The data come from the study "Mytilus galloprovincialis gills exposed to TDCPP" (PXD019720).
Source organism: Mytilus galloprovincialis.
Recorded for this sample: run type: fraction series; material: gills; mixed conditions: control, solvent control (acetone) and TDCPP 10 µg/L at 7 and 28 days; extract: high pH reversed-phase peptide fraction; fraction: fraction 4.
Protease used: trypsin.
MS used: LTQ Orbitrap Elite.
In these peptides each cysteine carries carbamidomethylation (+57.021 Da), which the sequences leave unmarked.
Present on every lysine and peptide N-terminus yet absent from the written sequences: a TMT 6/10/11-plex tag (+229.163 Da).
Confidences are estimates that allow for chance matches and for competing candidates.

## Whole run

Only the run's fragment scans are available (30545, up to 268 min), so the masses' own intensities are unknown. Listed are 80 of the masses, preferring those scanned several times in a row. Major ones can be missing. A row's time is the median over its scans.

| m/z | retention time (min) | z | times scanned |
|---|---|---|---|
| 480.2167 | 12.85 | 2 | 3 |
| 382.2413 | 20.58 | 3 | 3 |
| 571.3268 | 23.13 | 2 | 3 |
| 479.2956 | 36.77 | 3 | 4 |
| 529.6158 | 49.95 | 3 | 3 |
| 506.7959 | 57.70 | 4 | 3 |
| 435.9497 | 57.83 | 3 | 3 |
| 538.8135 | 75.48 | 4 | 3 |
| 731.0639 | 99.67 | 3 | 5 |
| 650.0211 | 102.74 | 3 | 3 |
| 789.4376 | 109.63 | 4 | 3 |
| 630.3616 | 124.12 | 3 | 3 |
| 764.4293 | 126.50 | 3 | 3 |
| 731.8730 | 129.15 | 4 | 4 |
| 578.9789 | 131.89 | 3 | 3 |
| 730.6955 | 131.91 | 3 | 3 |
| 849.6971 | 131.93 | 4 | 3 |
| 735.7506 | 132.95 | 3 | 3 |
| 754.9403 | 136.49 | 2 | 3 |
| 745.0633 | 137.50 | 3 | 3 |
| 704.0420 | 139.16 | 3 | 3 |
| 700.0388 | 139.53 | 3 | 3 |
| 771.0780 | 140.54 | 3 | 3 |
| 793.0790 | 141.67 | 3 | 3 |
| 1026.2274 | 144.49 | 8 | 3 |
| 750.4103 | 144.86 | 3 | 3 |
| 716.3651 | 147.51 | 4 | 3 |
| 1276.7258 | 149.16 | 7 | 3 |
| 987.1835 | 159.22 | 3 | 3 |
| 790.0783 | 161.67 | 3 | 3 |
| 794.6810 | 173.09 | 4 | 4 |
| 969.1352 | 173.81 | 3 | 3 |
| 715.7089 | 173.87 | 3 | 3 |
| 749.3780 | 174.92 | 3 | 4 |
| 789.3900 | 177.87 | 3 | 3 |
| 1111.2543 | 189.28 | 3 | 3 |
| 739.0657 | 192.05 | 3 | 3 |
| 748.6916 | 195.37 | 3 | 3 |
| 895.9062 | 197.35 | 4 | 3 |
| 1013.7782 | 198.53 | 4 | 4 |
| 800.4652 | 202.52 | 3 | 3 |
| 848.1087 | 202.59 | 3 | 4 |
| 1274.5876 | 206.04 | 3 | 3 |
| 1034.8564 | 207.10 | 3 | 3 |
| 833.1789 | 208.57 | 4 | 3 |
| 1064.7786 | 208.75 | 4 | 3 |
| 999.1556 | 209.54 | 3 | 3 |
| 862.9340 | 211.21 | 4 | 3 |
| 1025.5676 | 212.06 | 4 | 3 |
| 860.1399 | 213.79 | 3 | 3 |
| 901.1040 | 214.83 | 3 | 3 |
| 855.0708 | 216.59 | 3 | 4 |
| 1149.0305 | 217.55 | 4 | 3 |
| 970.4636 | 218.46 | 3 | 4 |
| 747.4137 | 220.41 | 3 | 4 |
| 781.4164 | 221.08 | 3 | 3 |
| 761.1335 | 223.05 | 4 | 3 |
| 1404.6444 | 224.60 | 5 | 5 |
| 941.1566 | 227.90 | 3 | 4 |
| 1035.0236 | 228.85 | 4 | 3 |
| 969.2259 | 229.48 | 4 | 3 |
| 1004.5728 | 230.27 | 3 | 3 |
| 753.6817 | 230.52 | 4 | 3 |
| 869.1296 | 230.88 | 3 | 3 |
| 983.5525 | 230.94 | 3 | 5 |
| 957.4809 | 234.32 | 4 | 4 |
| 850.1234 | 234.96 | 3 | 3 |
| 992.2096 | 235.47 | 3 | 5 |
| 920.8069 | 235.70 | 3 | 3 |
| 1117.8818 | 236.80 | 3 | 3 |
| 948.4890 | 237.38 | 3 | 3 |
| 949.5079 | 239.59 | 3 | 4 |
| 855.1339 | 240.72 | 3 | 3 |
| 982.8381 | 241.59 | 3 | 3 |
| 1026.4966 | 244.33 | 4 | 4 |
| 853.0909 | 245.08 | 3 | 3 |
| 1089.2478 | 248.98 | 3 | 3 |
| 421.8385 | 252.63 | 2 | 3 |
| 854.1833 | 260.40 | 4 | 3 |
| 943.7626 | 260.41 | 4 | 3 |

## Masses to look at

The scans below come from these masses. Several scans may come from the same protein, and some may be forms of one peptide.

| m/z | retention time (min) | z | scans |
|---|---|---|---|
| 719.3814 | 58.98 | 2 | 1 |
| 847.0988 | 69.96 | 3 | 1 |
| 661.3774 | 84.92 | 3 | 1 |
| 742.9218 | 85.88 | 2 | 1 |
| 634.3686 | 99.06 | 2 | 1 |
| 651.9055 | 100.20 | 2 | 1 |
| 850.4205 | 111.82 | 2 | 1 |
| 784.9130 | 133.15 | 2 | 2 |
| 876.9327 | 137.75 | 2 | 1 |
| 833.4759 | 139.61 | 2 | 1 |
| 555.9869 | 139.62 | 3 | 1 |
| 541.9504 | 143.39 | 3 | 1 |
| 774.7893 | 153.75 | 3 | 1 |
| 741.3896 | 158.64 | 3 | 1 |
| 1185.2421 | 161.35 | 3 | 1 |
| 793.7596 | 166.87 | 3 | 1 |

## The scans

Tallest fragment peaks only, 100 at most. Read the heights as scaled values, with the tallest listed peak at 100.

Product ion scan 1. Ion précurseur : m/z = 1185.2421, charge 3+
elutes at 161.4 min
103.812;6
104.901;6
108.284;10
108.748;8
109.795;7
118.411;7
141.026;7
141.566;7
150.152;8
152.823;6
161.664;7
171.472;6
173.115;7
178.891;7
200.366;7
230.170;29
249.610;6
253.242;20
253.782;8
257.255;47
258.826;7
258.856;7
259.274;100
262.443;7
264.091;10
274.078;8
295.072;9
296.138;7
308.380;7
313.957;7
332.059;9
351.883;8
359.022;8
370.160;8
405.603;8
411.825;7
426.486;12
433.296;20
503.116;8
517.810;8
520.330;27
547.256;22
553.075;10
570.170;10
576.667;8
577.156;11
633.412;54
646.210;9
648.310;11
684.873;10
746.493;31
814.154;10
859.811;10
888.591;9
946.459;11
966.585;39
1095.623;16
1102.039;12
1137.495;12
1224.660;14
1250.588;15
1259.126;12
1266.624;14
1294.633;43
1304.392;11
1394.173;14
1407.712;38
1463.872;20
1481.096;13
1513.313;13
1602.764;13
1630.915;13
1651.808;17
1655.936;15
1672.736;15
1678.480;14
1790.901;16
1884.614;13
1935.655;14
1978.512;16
Matches:
1. DSDKTCELPFTEGCACEEGYILSGK: 90%
From: Uncharacterized protein (MGAL_10B020862, A0A8B6ERS9)
Peak identities: y2 = 433.30 | y3 = 520.33 | y4 = 633.41 | y5 = 746.49 | y7 = 966.59 | y8 = 1095.62 | y9 = 1224.66 | b3 = 547.26 | b7 = 1294.63 | b8 = 1407.71 | cleaved tag = 230.17

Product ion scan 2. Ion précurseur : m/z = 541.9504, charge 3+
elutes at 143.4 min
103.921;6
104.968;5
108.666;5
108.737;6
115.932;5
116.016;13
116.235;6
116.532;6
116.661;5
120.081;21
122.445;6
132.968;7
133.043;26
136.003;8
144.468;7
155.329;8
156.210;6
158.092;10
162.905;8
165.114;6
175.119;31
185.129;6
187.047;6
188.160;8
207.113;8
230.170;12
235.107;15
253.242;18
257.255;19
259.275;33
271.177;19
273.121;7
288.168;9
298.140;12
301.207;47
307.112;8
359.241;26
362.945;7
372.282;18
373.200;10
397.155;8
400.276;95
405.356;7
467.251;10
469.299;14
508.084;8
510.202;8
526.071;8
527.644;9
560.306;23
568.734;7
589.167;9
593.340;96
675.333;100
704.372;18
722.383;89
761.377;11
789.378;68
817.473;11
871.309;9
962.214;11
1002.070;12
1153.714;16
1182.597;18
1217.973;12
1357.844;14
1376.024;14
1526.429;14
Matches:
1. AVCDNLESFALR: 99%
From: Uncharacterized protein (MGAL_10B020862, A0A8B6ERS9)
Peak identities: y1 = 175.12 | y3 = 359.24 | y5 = 593.34 | y6 = 722.38 | b1 = 301.21 | b2 = 400.28 | b3 = 560.31 | b4 = 675.33 | b5 = 789.38 | y1-NH3 = 158.09 | y2-NH3 = 271.18 | y5-H2O++ = 288.17 | y6-H2O = 704.37 | a2 = 372.28 | a5 = 761.38 | internal-AL = 185.13 | internal-SF-CO = 207.11 | internal-SF = 235.11 | Imm-F = 120.08 | Imm-C(cam) = 133.04 | cleaved tag = 230.17

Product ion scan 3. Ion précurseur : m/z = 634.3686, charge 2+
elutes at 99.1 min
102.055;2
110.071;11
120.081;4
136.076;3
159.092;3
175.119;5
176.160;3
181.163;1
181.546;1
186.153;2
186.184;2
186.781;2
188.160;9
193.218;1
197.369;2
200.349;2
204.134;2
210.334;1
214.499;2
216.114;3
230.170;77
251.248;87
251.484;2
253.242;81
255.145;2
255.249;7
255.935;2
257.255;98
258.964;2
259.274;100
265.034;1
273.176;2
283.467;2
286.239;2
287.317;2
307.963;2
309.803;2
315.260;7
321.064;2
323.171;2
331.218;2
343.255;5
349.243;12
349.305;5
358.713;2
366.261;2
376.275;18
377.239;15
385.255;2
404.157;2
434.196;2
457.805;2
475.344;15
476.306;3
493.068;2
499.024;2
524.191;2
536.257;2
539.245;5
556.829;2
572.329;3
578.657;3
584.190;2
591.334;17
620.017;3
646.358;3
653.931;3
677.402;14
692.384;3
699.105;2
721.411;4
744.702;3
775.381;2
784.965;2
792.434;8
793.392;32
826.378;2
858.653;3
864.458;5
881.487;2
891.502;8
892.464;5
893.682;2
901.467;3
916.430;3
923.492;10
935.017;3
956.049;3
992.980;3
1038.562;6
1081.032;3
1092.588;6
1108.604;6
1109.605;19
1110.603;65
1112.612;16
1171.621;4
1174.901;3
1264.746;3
Matches:
1. FVDSDVK: 95%
From: Ribose-phosphate pyrophosphokinase (MGAL_10B001490, A0A8B6F652)
Peak identities: y1 = 376.28 | y2 = 475.34 | y4 = 677.40 | y5 = 792.43 | y6 = 891.50 | b1 = 377.24 | b2 = 476.31 | b3 = 591.33 | b5 = 793.39 | b6 = 892.46 | b5-H2O = 775.38 | a1 = 349.24 | Imm-F = 120.08 | cleaved tag = 230.17

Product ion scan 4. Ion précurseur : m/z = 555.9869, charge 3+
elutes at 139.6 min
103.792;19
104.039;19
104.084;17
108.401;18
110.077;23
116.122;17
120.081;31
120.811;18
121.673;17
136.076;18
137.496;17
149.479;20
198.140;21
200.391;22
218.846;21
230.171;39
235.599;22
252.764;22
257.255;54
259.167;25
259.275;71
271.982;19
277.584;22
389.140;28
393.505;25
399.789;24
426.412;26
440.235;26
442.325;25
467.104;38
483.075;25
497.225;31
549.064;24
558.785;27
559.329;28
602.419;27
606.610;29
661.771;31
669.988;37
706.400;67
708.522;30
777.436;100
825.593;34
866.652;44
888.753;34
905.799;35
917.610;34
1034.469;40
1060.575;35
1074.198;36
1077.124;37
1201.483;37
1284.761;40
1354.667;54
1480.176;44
Matches:
1. VETFALAEEAK: 80%
2. something else: 20%
From: Uncharacterized protein (MGAL_10B020862, A0A8B6ERS9), if the peptide is right
Peak identities: b3 = 559.33 | b4 = 706.40 | b5 = 777.44 | Imm-F = 120.08 | cleaved tag = 230.17

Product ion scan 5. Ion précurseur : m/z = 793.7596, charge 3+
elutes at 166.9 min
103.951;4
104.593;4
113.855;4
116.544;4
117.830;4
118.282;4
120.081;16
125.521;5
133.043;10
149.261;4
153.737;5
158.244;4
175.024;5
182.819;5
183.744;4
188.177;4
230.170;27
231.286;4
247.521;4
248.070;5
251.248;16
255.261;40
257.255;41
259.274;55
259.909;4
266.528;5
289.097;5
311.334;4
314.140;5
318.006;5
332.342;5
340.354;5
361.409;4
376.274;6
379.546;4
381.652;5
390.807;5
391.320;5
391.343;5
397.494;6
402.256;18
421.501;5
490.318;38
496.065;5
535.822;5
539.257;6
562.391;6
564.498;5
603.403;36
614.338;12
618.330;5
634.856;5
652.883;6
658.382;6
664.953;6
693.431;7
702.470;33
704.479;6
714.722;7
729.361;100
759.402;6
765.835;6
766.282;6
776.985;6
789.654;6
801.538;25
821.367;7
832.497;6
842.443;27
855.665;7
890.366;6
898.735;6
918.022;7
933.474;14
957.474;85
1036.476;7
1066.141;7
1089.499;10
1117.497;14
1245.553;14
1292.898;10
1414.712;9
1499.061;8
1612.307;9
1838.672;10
Matches:
1. TAPDDIDCQFSVVVINK: 99%
From: a variant or close relative of Uncharacterized protein (MGAL_10B020862, A0A8B6ERS9)
Peak identities: y1 = 376.27 | y2 = 490.32 | y3 = 603.40 | y4 = 702.47 | y5 = 801.54 | b2 = 402.26 | b4 = 614.34 | b5 = 729.36 | b6 = 842.44 | b7 = 957.47 | b8 = 1117.50 | b9 = 1245.55 | a8 = 1089.50 | internal-CQ = 289.10 | Imm-F = 120.08 | Imm-C(cam) = 133.04 | cleaved tag = 230.17

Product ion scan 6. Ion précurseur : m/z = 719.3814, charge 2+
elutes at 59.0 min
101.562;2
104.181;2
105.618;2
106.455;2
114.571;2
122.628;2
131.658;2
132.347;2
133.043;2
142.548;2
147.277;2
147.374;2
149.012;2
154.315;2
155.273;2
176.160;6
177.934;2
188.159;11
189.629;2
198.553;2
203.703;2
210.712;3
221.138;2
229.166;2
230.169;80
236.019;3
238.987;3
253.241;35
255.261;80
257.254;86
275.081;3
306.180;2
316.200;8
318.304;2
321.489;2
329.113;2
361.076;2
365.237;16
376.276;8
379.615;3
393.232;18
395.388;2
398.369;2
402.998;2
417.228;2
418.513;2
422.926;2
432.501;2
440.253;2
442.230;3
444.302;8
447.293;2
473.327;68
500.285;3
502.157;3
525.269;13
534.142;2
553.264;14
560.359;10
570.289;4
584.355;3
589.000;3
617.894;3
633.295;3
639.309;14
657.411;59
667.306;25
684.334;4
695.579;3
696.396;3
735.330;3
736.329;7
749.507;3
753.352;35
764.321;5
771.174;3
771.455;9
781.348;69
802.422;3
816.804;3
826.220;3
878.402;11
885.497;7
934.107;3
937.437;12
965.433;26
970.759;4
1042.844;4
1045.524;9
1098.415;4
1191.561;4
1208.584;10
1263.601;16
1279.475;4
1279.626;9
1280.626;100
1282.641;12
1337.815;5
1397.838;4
Matches:
1. YCNNPSPK: 99%
From: Uncharacterized protein (MGAL_10B020862, A0A8B6ERS9)
Peak identities: y1 = 376.28 | y2 = 473.33 | y3 = 560.36 | y4 = 657.41 | y5 = 771.46 | y6 = 885.50 | y7 = 1045.52 | b1 = 393.23 | b2 = 553.26 | b3 = 667.31 | b4 = 781.35 | b5 = 878.40 | b6 = 965.43 | b4-NH3 = 764.32 | a1 = 365.24 | a2 = 525.27 | a3 = 639.31 | a4 = 753.35 | a6 = 937.44 | Imm-C(cam) = 133.04 | cleaved tag = 230.17

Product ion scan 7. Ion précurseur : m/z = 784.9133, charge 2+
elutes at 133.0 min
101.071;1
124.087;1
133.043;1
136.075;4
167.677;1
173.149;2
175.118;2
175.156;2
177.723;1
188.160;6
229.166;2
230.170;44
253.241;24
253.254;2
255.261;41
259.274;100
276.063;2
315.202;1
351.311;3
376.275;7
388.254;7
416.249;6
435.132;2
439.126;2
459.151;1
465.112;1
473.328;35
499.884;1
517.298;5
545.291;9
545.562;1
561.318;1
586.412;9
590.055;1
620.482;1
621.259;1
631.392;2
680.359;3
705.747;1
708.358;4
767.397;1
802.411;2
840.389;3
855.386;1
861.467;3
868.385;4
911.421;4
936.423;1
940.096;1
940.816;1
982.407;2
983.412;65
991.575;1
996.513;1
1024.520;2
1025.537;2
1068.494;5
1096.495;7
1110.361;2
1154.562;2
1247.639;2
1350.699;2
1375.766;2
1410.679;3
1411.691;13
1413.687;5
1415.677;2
Matches:
1. WEYCDIPK: 99%
From: Uncharacterized protein (MGAL_10B020862, A0A8B6ERS9)
Peak identities: y1 = 376.28 | y2 = 473.33 | y3 = 586.41 | y5 = 861.47 | b1 = 416.25 | b2 = 545.29 | b3 = 708.36 | b4 = 868.39 | b5 = 983.41 | b6 = 1096.50 | a1 = 388.25 | a2 = 517.30 | a3 = 680.36 | a4 = 840.39 | a6 = 1068.49 | internal-YCD = 439.13 | Imm-C(cam) = 133.04 | Imm-Y = 136.08 | cleaved tag = 230.17

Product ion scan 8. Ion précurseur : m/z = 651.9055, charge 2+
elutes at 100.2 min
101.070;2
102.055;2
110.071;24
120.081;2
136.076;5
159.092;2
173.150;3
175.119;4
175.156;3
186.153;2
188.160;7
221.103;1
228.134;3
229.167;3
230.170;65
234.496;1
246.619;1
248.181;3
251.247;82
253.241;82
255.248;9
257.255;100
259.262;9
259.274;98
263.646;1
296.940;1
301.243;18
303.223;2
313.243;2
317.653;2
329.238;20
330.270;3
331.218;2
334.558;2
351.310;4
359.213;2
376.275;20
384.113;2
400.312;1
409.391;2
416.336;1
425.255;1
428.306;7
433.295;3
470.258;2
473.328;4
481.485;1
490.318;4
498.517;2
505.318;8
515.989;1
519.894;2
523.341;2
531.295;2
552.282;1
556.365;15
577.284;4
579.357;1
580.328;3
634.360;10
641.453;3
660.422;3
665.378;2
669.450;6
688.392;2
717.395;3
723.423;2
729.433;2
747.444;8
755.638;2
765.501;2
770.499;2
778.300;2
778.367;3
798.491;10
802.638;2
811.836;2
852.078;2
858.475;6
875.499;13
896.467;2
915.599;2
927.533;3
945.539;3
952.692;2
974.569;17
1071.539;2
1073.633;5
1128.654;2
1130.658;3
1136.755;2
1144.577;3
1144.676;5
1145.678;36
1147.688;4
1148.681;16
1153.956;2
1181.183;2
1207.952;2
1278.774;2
Matches:
1. VVQLEEK: 99%
From: Protein BCCIP homolog (MGAL_10B076697, A0A8B6EEX1)
Peak identities: y1 = 376.28 | y2 = 505.32 | y3 = 634.36 | y4 = 747.44 | y5 = 875.50 | y6 = 974.57 | b1 = 329.24 | b2 = 428.31 | b3 = 556.37 | b4 = 669.45 | b5 = 798.49 | b6 = 927.53 | y4-H2O = 729.43 | y5-NH3 = 858.48 | a1 = 301.24 | a2 = 400.31 | a4 = 641.45 | a5 = 770.50 | Imm-Q = 101.07 | Imm-E = 102.06 | cleaved tag = 230.17

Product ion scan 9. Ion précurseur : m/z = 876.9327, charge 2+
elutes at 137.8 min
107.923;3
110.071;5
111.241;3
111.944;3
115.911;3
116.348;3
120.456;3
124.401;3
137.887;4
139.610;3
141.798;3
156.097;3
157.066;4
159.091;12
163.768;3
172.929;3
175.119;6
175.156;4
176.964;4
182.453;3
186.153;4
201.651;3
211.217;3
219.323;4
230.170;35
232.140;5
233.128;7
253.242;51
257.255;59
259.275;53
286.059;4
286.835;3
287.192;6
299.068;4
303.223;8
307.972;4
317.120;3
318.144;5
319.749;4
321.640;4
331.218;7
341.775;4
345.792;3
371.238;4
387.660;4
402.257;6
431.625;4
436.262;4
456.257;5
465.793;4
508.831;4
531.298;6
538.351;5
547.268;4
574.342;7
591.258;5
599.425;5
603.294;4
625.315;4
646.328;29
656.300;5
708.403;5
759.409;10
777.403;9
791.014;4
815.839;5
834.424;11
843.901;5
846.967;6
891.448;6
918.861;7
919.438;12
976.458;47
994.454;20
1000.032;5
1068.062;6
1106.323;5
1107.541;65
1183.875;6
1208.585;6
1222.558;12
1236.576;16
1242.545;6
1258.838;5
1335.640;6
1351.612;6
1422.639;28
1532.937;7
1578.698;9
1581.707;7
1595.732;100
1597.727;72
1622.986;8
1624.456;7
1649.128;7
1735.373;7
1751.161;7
Matches:
1. TAEDLCGPYVWGR: 99%
From: Leukotriene A(4) hydrolase (MGAL_10B066083, A0A8B6EJU1)
Peak identities: y1 = 175.12 | y2 = 232.14 | y6 = 777.40 | y7 = 834.42 | y8 = 994.45 | y9 = 1107.54 | y10 = 1222.56 | y11 = 1351.61 | y12 = 1422.64 | b1 = 331.22 | b2 = 402.26 | b3 = 531.30 | b4 = 646.33 | b5 = 759.41 | b6 = 919.44 | b7 = 976.46 | b9 = 1236.58 | b10 = 1335.64 | a1 = 303.22 | a6 = 891.45 | a9 = 1208.59 | internal-GPY = 318.14 | internal-PYVWG = 603.29 | Imm-W = 159.09 | cleaved tag = 230.17

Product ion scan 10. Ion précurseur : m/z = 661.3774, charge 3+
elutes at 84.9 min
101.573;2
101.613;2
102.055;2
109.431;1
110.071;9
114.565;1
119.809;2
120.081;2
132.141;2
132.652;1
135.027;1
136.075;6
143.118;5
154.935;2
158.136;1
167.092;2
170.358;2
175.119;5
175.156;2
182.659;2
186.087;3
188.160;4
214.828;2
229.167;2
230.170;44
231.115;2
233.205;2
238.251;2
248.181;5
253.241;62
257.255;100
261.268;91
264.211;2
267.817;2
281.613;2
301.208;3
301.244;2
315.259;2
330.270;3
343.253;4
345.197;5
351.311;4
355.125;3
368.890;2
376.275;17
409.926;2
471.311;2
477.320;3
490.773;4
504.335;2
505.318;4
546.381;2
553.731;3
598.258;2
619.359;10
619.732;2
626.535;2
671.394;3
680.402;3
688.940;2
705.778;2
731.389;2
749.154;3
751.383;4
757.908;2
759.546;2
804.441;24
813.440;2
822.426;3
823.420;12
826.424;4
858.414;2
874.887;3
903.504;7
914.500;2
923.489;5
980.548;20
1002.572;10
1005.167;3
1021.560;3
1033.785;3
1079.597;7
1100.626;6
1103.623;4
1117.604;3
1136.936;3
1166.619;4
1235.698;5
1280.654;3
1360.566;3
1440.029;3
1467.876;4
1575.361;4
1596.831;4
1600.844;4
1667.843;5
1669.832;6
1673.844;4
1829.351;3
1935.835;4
Matches:
1. DKYDVVGQNEK: 99%
From: Uncharacterized protein (MGAL_10B061417, A0A8B6FDU5)
Peak identities: y1 = 376.28 | y2 = 505.32 | y3 = 619.36 | y5 = 804.44 | y6 = 903.50 | y7 = 1002.57 | y8 = 1117.60 | y9 = 1280.65 | b1 = 345.20 | b4 = 980.55 | b4++ = 490.77 | b5 = 1079.60 | b7 = 1235.70 | Imm-E = 102.06 | Imm-Y = 136.08 | cleaved tag = 230.17

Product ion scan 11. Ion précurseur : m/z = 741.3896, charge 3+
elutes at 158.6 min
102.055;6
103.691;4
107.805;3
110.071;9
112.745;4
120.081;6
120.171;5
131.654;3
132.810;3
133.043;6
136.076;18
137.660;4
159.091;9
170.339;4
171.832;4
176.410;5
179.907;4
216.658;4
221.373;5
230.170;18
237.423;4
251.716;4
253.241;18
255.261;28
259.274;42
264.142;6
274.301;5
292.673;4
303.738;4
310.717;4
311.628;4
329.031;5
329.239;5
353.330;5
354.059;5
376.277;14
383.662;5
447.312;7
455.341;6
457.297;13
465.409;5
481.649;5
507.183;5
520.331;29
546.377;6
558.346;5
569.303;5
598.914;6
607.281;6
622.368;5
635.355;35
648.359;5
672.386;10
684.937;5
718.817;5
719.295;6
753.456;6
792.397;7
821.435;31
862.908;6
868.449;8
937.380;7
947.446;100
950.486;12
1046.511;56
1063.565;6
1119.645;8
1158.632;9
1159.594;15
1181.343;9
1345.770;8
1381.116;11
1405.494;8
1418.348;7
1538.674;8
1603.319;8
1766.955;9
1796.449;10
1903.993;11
Matches:
1. VQTNCDVILEWDGSK: 99%
From: Uncharacterized protein (MGAL_10B020862, A0A8B6ERS9)
Peak identities: y1 = 376.28 | y3 = 520.33 | y4 = 635.36 | y5 = 821.44 | y6 = 950.49 | y7 = 1063.57 | b1 = 329.24 | b2 = 457.30 | b3 = 558.35 | b4 = 672.39 | b6 = 947.45 | b7 = 1046.51 | b8 = 1159.59 | y8-H2O = 1158.63 | Imm-E = 102.06 | Imm-C(cam) = 133.04 | Imm-W = 159.09 | cleaved tag = 230.17

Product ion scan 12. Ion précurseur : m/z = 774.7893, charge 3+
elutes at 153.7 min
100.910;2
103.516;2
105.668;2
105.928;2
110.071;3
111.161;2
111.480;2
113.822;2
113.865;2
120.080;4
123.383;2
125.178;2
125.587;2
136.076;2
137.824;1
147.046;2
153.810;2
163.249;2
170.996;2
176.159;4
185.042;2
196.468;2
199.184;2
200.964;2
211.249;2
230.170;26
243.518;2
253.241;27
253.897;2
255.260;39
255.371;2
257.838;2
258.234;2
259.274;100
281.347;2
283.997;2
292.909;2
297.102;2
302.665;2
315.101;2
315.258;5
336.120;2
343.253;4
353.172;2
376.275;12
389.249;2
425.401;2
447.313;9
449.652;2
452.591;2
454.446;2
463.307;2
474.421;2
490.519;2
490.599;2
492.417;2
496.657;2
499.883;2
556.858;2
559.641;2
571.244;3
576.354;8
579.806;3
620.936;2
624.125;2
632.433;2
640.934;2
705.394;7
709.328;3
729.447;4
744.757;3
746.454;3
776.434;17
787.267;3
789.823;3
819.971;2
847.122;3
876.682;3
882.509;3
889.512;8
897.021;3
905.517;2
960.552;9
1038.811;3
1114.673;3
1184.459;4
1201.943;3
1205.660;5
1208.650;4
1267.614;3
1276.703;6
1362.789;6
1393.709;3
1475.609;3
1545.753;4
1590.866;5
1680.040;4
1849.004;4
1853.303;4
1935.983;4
Matches:
1. IGEKVETFALAEEAK: 99%
From: Uncharacterized protein (MGAL_10B020862, A0A8B6ERS9)
Peak identities: y1 = 376.28 | y2 = 447.31 | y3 = 576.35 | y4 = 705.39 | y5 = 776.43 | y6 = 889.51 | y7 = 960.55 | y9 = 1208.65 | b1 = 343.25 | b6 = 1114.67 | b8 = 1362.79 | a1 = 315.26 | Imm-F = 120.08 | cleaved tag = 230.17

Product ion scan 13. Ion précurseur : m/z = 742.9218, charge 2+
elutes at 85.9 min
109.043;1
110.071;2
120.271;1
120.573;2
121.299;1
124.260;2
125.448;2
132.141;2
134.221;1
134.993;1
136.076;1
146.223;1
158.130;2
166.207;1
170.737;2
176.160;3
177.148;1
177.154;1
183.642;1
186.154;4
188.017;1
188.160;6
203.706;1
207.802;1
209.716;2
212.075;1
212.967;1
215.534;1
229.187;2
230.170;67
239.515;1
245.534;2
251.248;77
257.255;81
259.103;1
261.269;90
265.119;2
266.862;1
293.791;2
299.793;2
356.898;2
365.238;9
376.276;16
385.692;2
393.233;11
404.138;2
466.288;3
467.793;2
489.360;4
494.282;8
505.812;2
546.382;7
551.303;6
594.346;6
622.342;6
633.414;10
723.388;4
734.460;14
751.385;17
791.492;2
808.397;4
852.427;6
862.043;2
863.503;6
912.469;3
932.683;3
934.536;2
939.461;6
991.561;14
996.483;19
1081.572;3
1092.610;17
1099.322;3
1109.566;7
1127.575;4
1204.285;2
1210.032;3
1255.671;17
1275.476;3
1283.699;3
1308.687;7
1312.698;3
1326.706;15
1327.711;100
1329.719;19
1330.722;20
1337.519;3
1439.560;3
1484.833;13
Matches:
1. YTGAETSGLK: 99%
From: Tripartite motif-containing protein 2/3 (MGAL_10B088142, A0A8B6EQ81)
Peak identities: y1 = 376.28 | y2 = 489.36 | y3 = 546.38 | y4 = 633.41 | y5 = 734.46 | y6 = 863.50 | y7 = 934.54 | y8 = 991.56 | y9 = 1092.61 | b1 = 393.23 | b2 = 494.28 | b3 = 551.30 | b4 = 622.34 | b5 = 751.39 | b6 = 852.43 | b7 = 939.46 | b8 = 996.48 | b9 = 1109.57 | a1 = 365.24 | a2 = 466.29 | a4 = 594.35 | a5 = 723.39 | a9 = 1081.57 | precursor = 1484.83 | Imm-Y = 136.08 | cleaved tag = 230.17

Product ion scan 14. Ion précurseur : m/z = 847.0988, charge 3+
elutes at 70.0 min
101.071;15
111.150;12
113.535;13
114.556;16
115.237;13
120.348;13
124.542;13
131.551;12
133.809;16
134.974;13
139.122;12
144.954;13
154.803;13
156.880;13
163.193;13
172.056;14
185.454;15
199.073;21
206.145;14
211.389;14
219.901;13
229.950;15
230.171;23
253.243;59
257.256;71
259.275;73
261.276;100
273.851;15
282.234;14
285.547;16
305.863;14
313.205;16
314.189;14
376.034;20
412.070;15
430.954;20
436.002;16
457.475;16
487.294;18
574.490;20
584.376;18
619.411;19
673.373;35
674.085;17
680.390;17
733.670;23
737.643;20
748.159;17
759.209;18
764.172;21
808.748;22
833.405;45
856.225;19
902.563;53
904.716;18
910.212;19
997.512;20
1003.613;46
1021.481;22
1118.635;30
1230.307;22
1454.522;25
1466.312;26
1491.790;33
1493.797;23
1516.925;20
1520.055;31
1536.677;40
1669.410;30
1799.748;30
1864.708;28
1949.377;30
Matches:
1. LSNECSQSSQADTPSVSKR: 90%
From: Ribose-phosphate pyrophosphokinase (MGAL_10B001490, A0A8B6F652)
Peak identities: y3 = 619.41 | y6 = 902.56 | y7 = 1003.61 | y8 = 1118.64 | y12 = 1491.79 | b4 = 673.37 | b5 = 833.41 | b12 = 1536.68 | Imm-Q = 101.07 | cleaved tag = 230.17

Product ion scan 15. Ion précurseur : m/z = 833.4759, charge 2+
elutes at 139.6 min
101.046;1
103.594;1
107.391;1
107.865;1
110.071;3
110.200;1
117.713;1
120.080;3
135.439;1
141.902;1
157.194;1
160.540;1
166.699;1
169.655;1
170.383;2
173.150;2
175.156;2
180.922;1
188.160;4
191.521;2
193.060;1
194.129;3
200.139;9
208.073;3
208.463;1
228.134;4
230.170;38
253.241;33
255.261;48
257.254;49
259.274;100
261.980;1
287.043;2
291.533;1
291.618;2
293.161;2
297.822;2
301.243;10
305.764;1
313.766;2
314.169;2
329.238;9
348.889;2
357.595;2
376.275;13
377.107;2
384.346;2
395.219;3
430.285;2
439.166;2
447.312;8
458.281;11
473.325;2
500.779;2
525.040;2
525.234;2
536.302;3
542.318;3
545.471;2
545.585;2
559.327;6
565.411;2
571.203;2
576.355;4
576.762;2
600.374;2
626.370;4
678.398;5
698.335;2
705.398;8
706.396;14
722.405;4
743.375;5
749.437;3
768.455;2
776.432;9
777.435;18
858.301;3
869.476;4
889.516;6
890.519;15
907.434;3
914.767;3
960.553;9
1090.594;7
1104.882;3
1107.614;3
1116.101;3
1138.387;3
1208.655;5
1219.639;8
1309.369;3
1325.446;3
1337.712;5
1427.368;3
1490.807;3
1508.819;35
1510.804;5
Against scan 12, this peptide measures about 656.41 Da lighter. Recurring here: that scan's y1, y2, y3, y4, y5, y6 and y7. Moved by the same mass: that scan's b8 to 706.40 (b4 here).
Matches:
1. VETFALAEEAK: 99%
From: Uncharacterized protein (MGAL_10B020862, A0A8B6ERS9)
Peak identities: y1 = 376.28 | y2 = 447.31 | y3 = 576.36 | y4 = 705.40 | y5 = 776.43 | y6 = 889.52 | y7 = 960.55 | y8 = 1107.61 | y10 = 1337.71 | b1 = 329.24 | b2 = 458.28 | b3 = 559.33 | b4 = 706.40 | b5 = 777.44 | b6 = 890.52 | b8 = 1090.59 | b9 = 1219.64 | a1 = 301.24 | a2 = 430.29 | a4 = 678.40 | a5 = 749.44 | internal-LAE = 314.17 | Imm-F = 120.08 | cleaved tag = 230.17

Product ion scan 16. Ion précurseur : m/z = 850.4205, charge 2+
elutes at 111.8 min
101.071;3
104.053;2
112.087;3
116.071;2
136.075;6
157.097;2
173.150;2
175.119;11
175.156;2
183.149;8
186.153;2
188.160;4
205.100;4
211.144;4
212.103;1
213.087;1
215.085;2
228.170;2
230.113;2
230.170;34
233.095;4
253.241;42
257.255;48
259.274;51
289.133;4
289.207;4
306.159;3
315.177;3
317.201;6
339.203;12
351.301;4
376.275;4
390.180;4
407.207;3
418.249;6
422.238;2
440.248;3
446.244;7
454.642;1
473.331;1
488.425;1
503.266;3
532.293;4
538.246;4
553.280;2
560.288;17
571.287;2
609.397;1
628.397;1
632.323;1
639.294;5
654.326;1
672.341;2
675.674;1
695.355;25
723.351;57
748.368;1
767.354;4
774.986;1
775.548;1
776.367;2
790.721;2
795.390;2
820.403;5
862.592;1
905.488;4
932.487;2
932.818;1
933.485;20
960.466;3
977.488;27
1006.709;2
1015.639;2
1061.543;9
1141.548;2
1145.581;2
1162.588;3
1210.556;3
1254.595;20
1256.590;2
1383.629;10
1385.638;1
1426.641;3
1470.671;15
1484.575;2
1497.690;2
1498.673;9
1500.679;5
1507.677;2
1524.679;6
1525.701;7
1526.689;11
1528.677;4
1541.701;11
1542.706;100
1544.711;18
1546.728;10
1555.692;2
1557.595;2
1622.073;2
Matches:
1. SEGGYPIQTMTMR: 99%
From: Blast:Synaptogenesis protein syg-2 (MGAL_10B094531, A0A8B6EGX5)
Peak identities: y1 = 175.12 | y2 = 306.16 | y3 = 407.21 | y4 = 538.25 | y5 = 639.29 | y6 = 767.35 | y8 = 977.49 | y11 = 1254.60 | y12 = 1383.63 | b1 = 317.20 | b2 = 446.24 | b3 = 503.27 | b4 = 560.29 | b5 = 723.35 | b6 = 820.40 | b7 = 933.49 | b8 = 1061.54 | b9 = 1162.59 | y2-NH3 = 289.13 | y3-NH3 = 390.18 | y8-NH3 = 960.47 | a1 = 289.21 | a2 = 418.25 | a4 = 532.29 | a5 = 695.36 | a7 = 905.49 | internal-PIQ = 339.20 | internal-PIQT = 440.25 | internal-PIQTM = 571.29 | internal-PIQTMT = 672.34 | Imm-Q = 101.07 | Imm-M = 104.05 | Imm-R-NH3 = 112.09 | Imm-Y = 136.08 | cleaved tag = 230.17

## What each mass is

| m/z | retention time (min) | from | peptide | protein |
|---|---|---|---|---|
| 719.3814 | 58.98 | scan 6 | YCNNPSPK | Uncharacterized protein (A0A8B6ERS9) |
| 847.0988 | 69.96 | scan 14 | LSNECSQSSQADTPSVSKR | Ribose-phosphate pyrophosphokinase (A0A8B6F652) |
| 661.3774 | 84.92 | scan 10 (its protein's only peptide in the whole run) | DKYDVVGQNEK | Uncharacterized protein (A0A8B6FDU5) (rests on one peptide) |
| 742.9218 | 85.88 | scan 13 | YTGAETSGLK | Tripartite motif-containing protein 2/3 (A0A8B6EQ81) |
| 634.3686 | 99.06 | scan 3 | FVDSDVK | Ribose-phosphate pyrophosphokinase (A0A8B6F652) |
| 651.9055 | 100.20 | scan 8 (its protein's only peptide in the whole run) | VVQLEEK | Protein BCCIP homolog (A0A8B6EEX1) (rests on one peptide) |
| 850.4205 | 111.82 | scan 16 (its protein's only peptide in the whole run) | SEGGYPIQTMTMR | Blast:Synaptogenesis protein syg-2 (A0A8B6EGX5) (rests on one peptide) |
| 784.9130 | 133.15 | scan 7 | WEYCDIPK | Uncharacterized protein (A0A8B6ERS9) |
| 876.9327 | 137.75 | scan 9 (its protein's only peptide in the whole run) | TAEDLCGPYVWGR | Leukotriene A(4) hydrolase (A0A8B6EJU1) (rests on one peptide) |
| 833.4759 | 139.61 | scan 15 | VETFALAEEAK | Uncharacterized protein (A0A8B6ERS9) |
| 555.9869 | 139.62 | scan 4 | VETFALAEEAK (uncertain) | Uncharacterized protein (A0A8B6ERS9), if the peptide is right |
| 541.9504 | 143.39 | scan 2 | AVCDNLESFALR | Uncharacterized protein (A0A8B6ERS9) |
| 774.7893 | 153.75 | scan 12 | IGEKVETFALAEEAK | Uncharacterized protein (A0A8B6ERS9) |
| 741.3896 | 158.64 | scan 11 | VQTNCDVILEWDGSK | Uncharacterized protein (A0A8B6ERS9) |
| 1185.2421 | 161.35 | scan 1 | DSDKTCELPFTEGCACEEGYILSGK | Uncharacterized protein (A0A8B6ERS9) |
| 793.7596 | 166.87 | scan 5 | TAPDDIDCQFSVVVINK | a variant or close relative of Uncharacterized protein (A0A8B6ERS9) |

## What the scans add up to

- Scans 1, 2, 5, 6, 7, 11, 12 and 15: 8 peptides of Uncharacterized protein (MGAL_10B020862, A0A8B6ERS9) or of its close relatives. Scan 4 may belong here too.
- Scans 3 and 14: 2 peptides of Ribose-phosphate pyrophosphokinase (MGAL_10B001490, A0A8B6F652). These scans cover residues 30-48 and 306-312 of its 333 residues.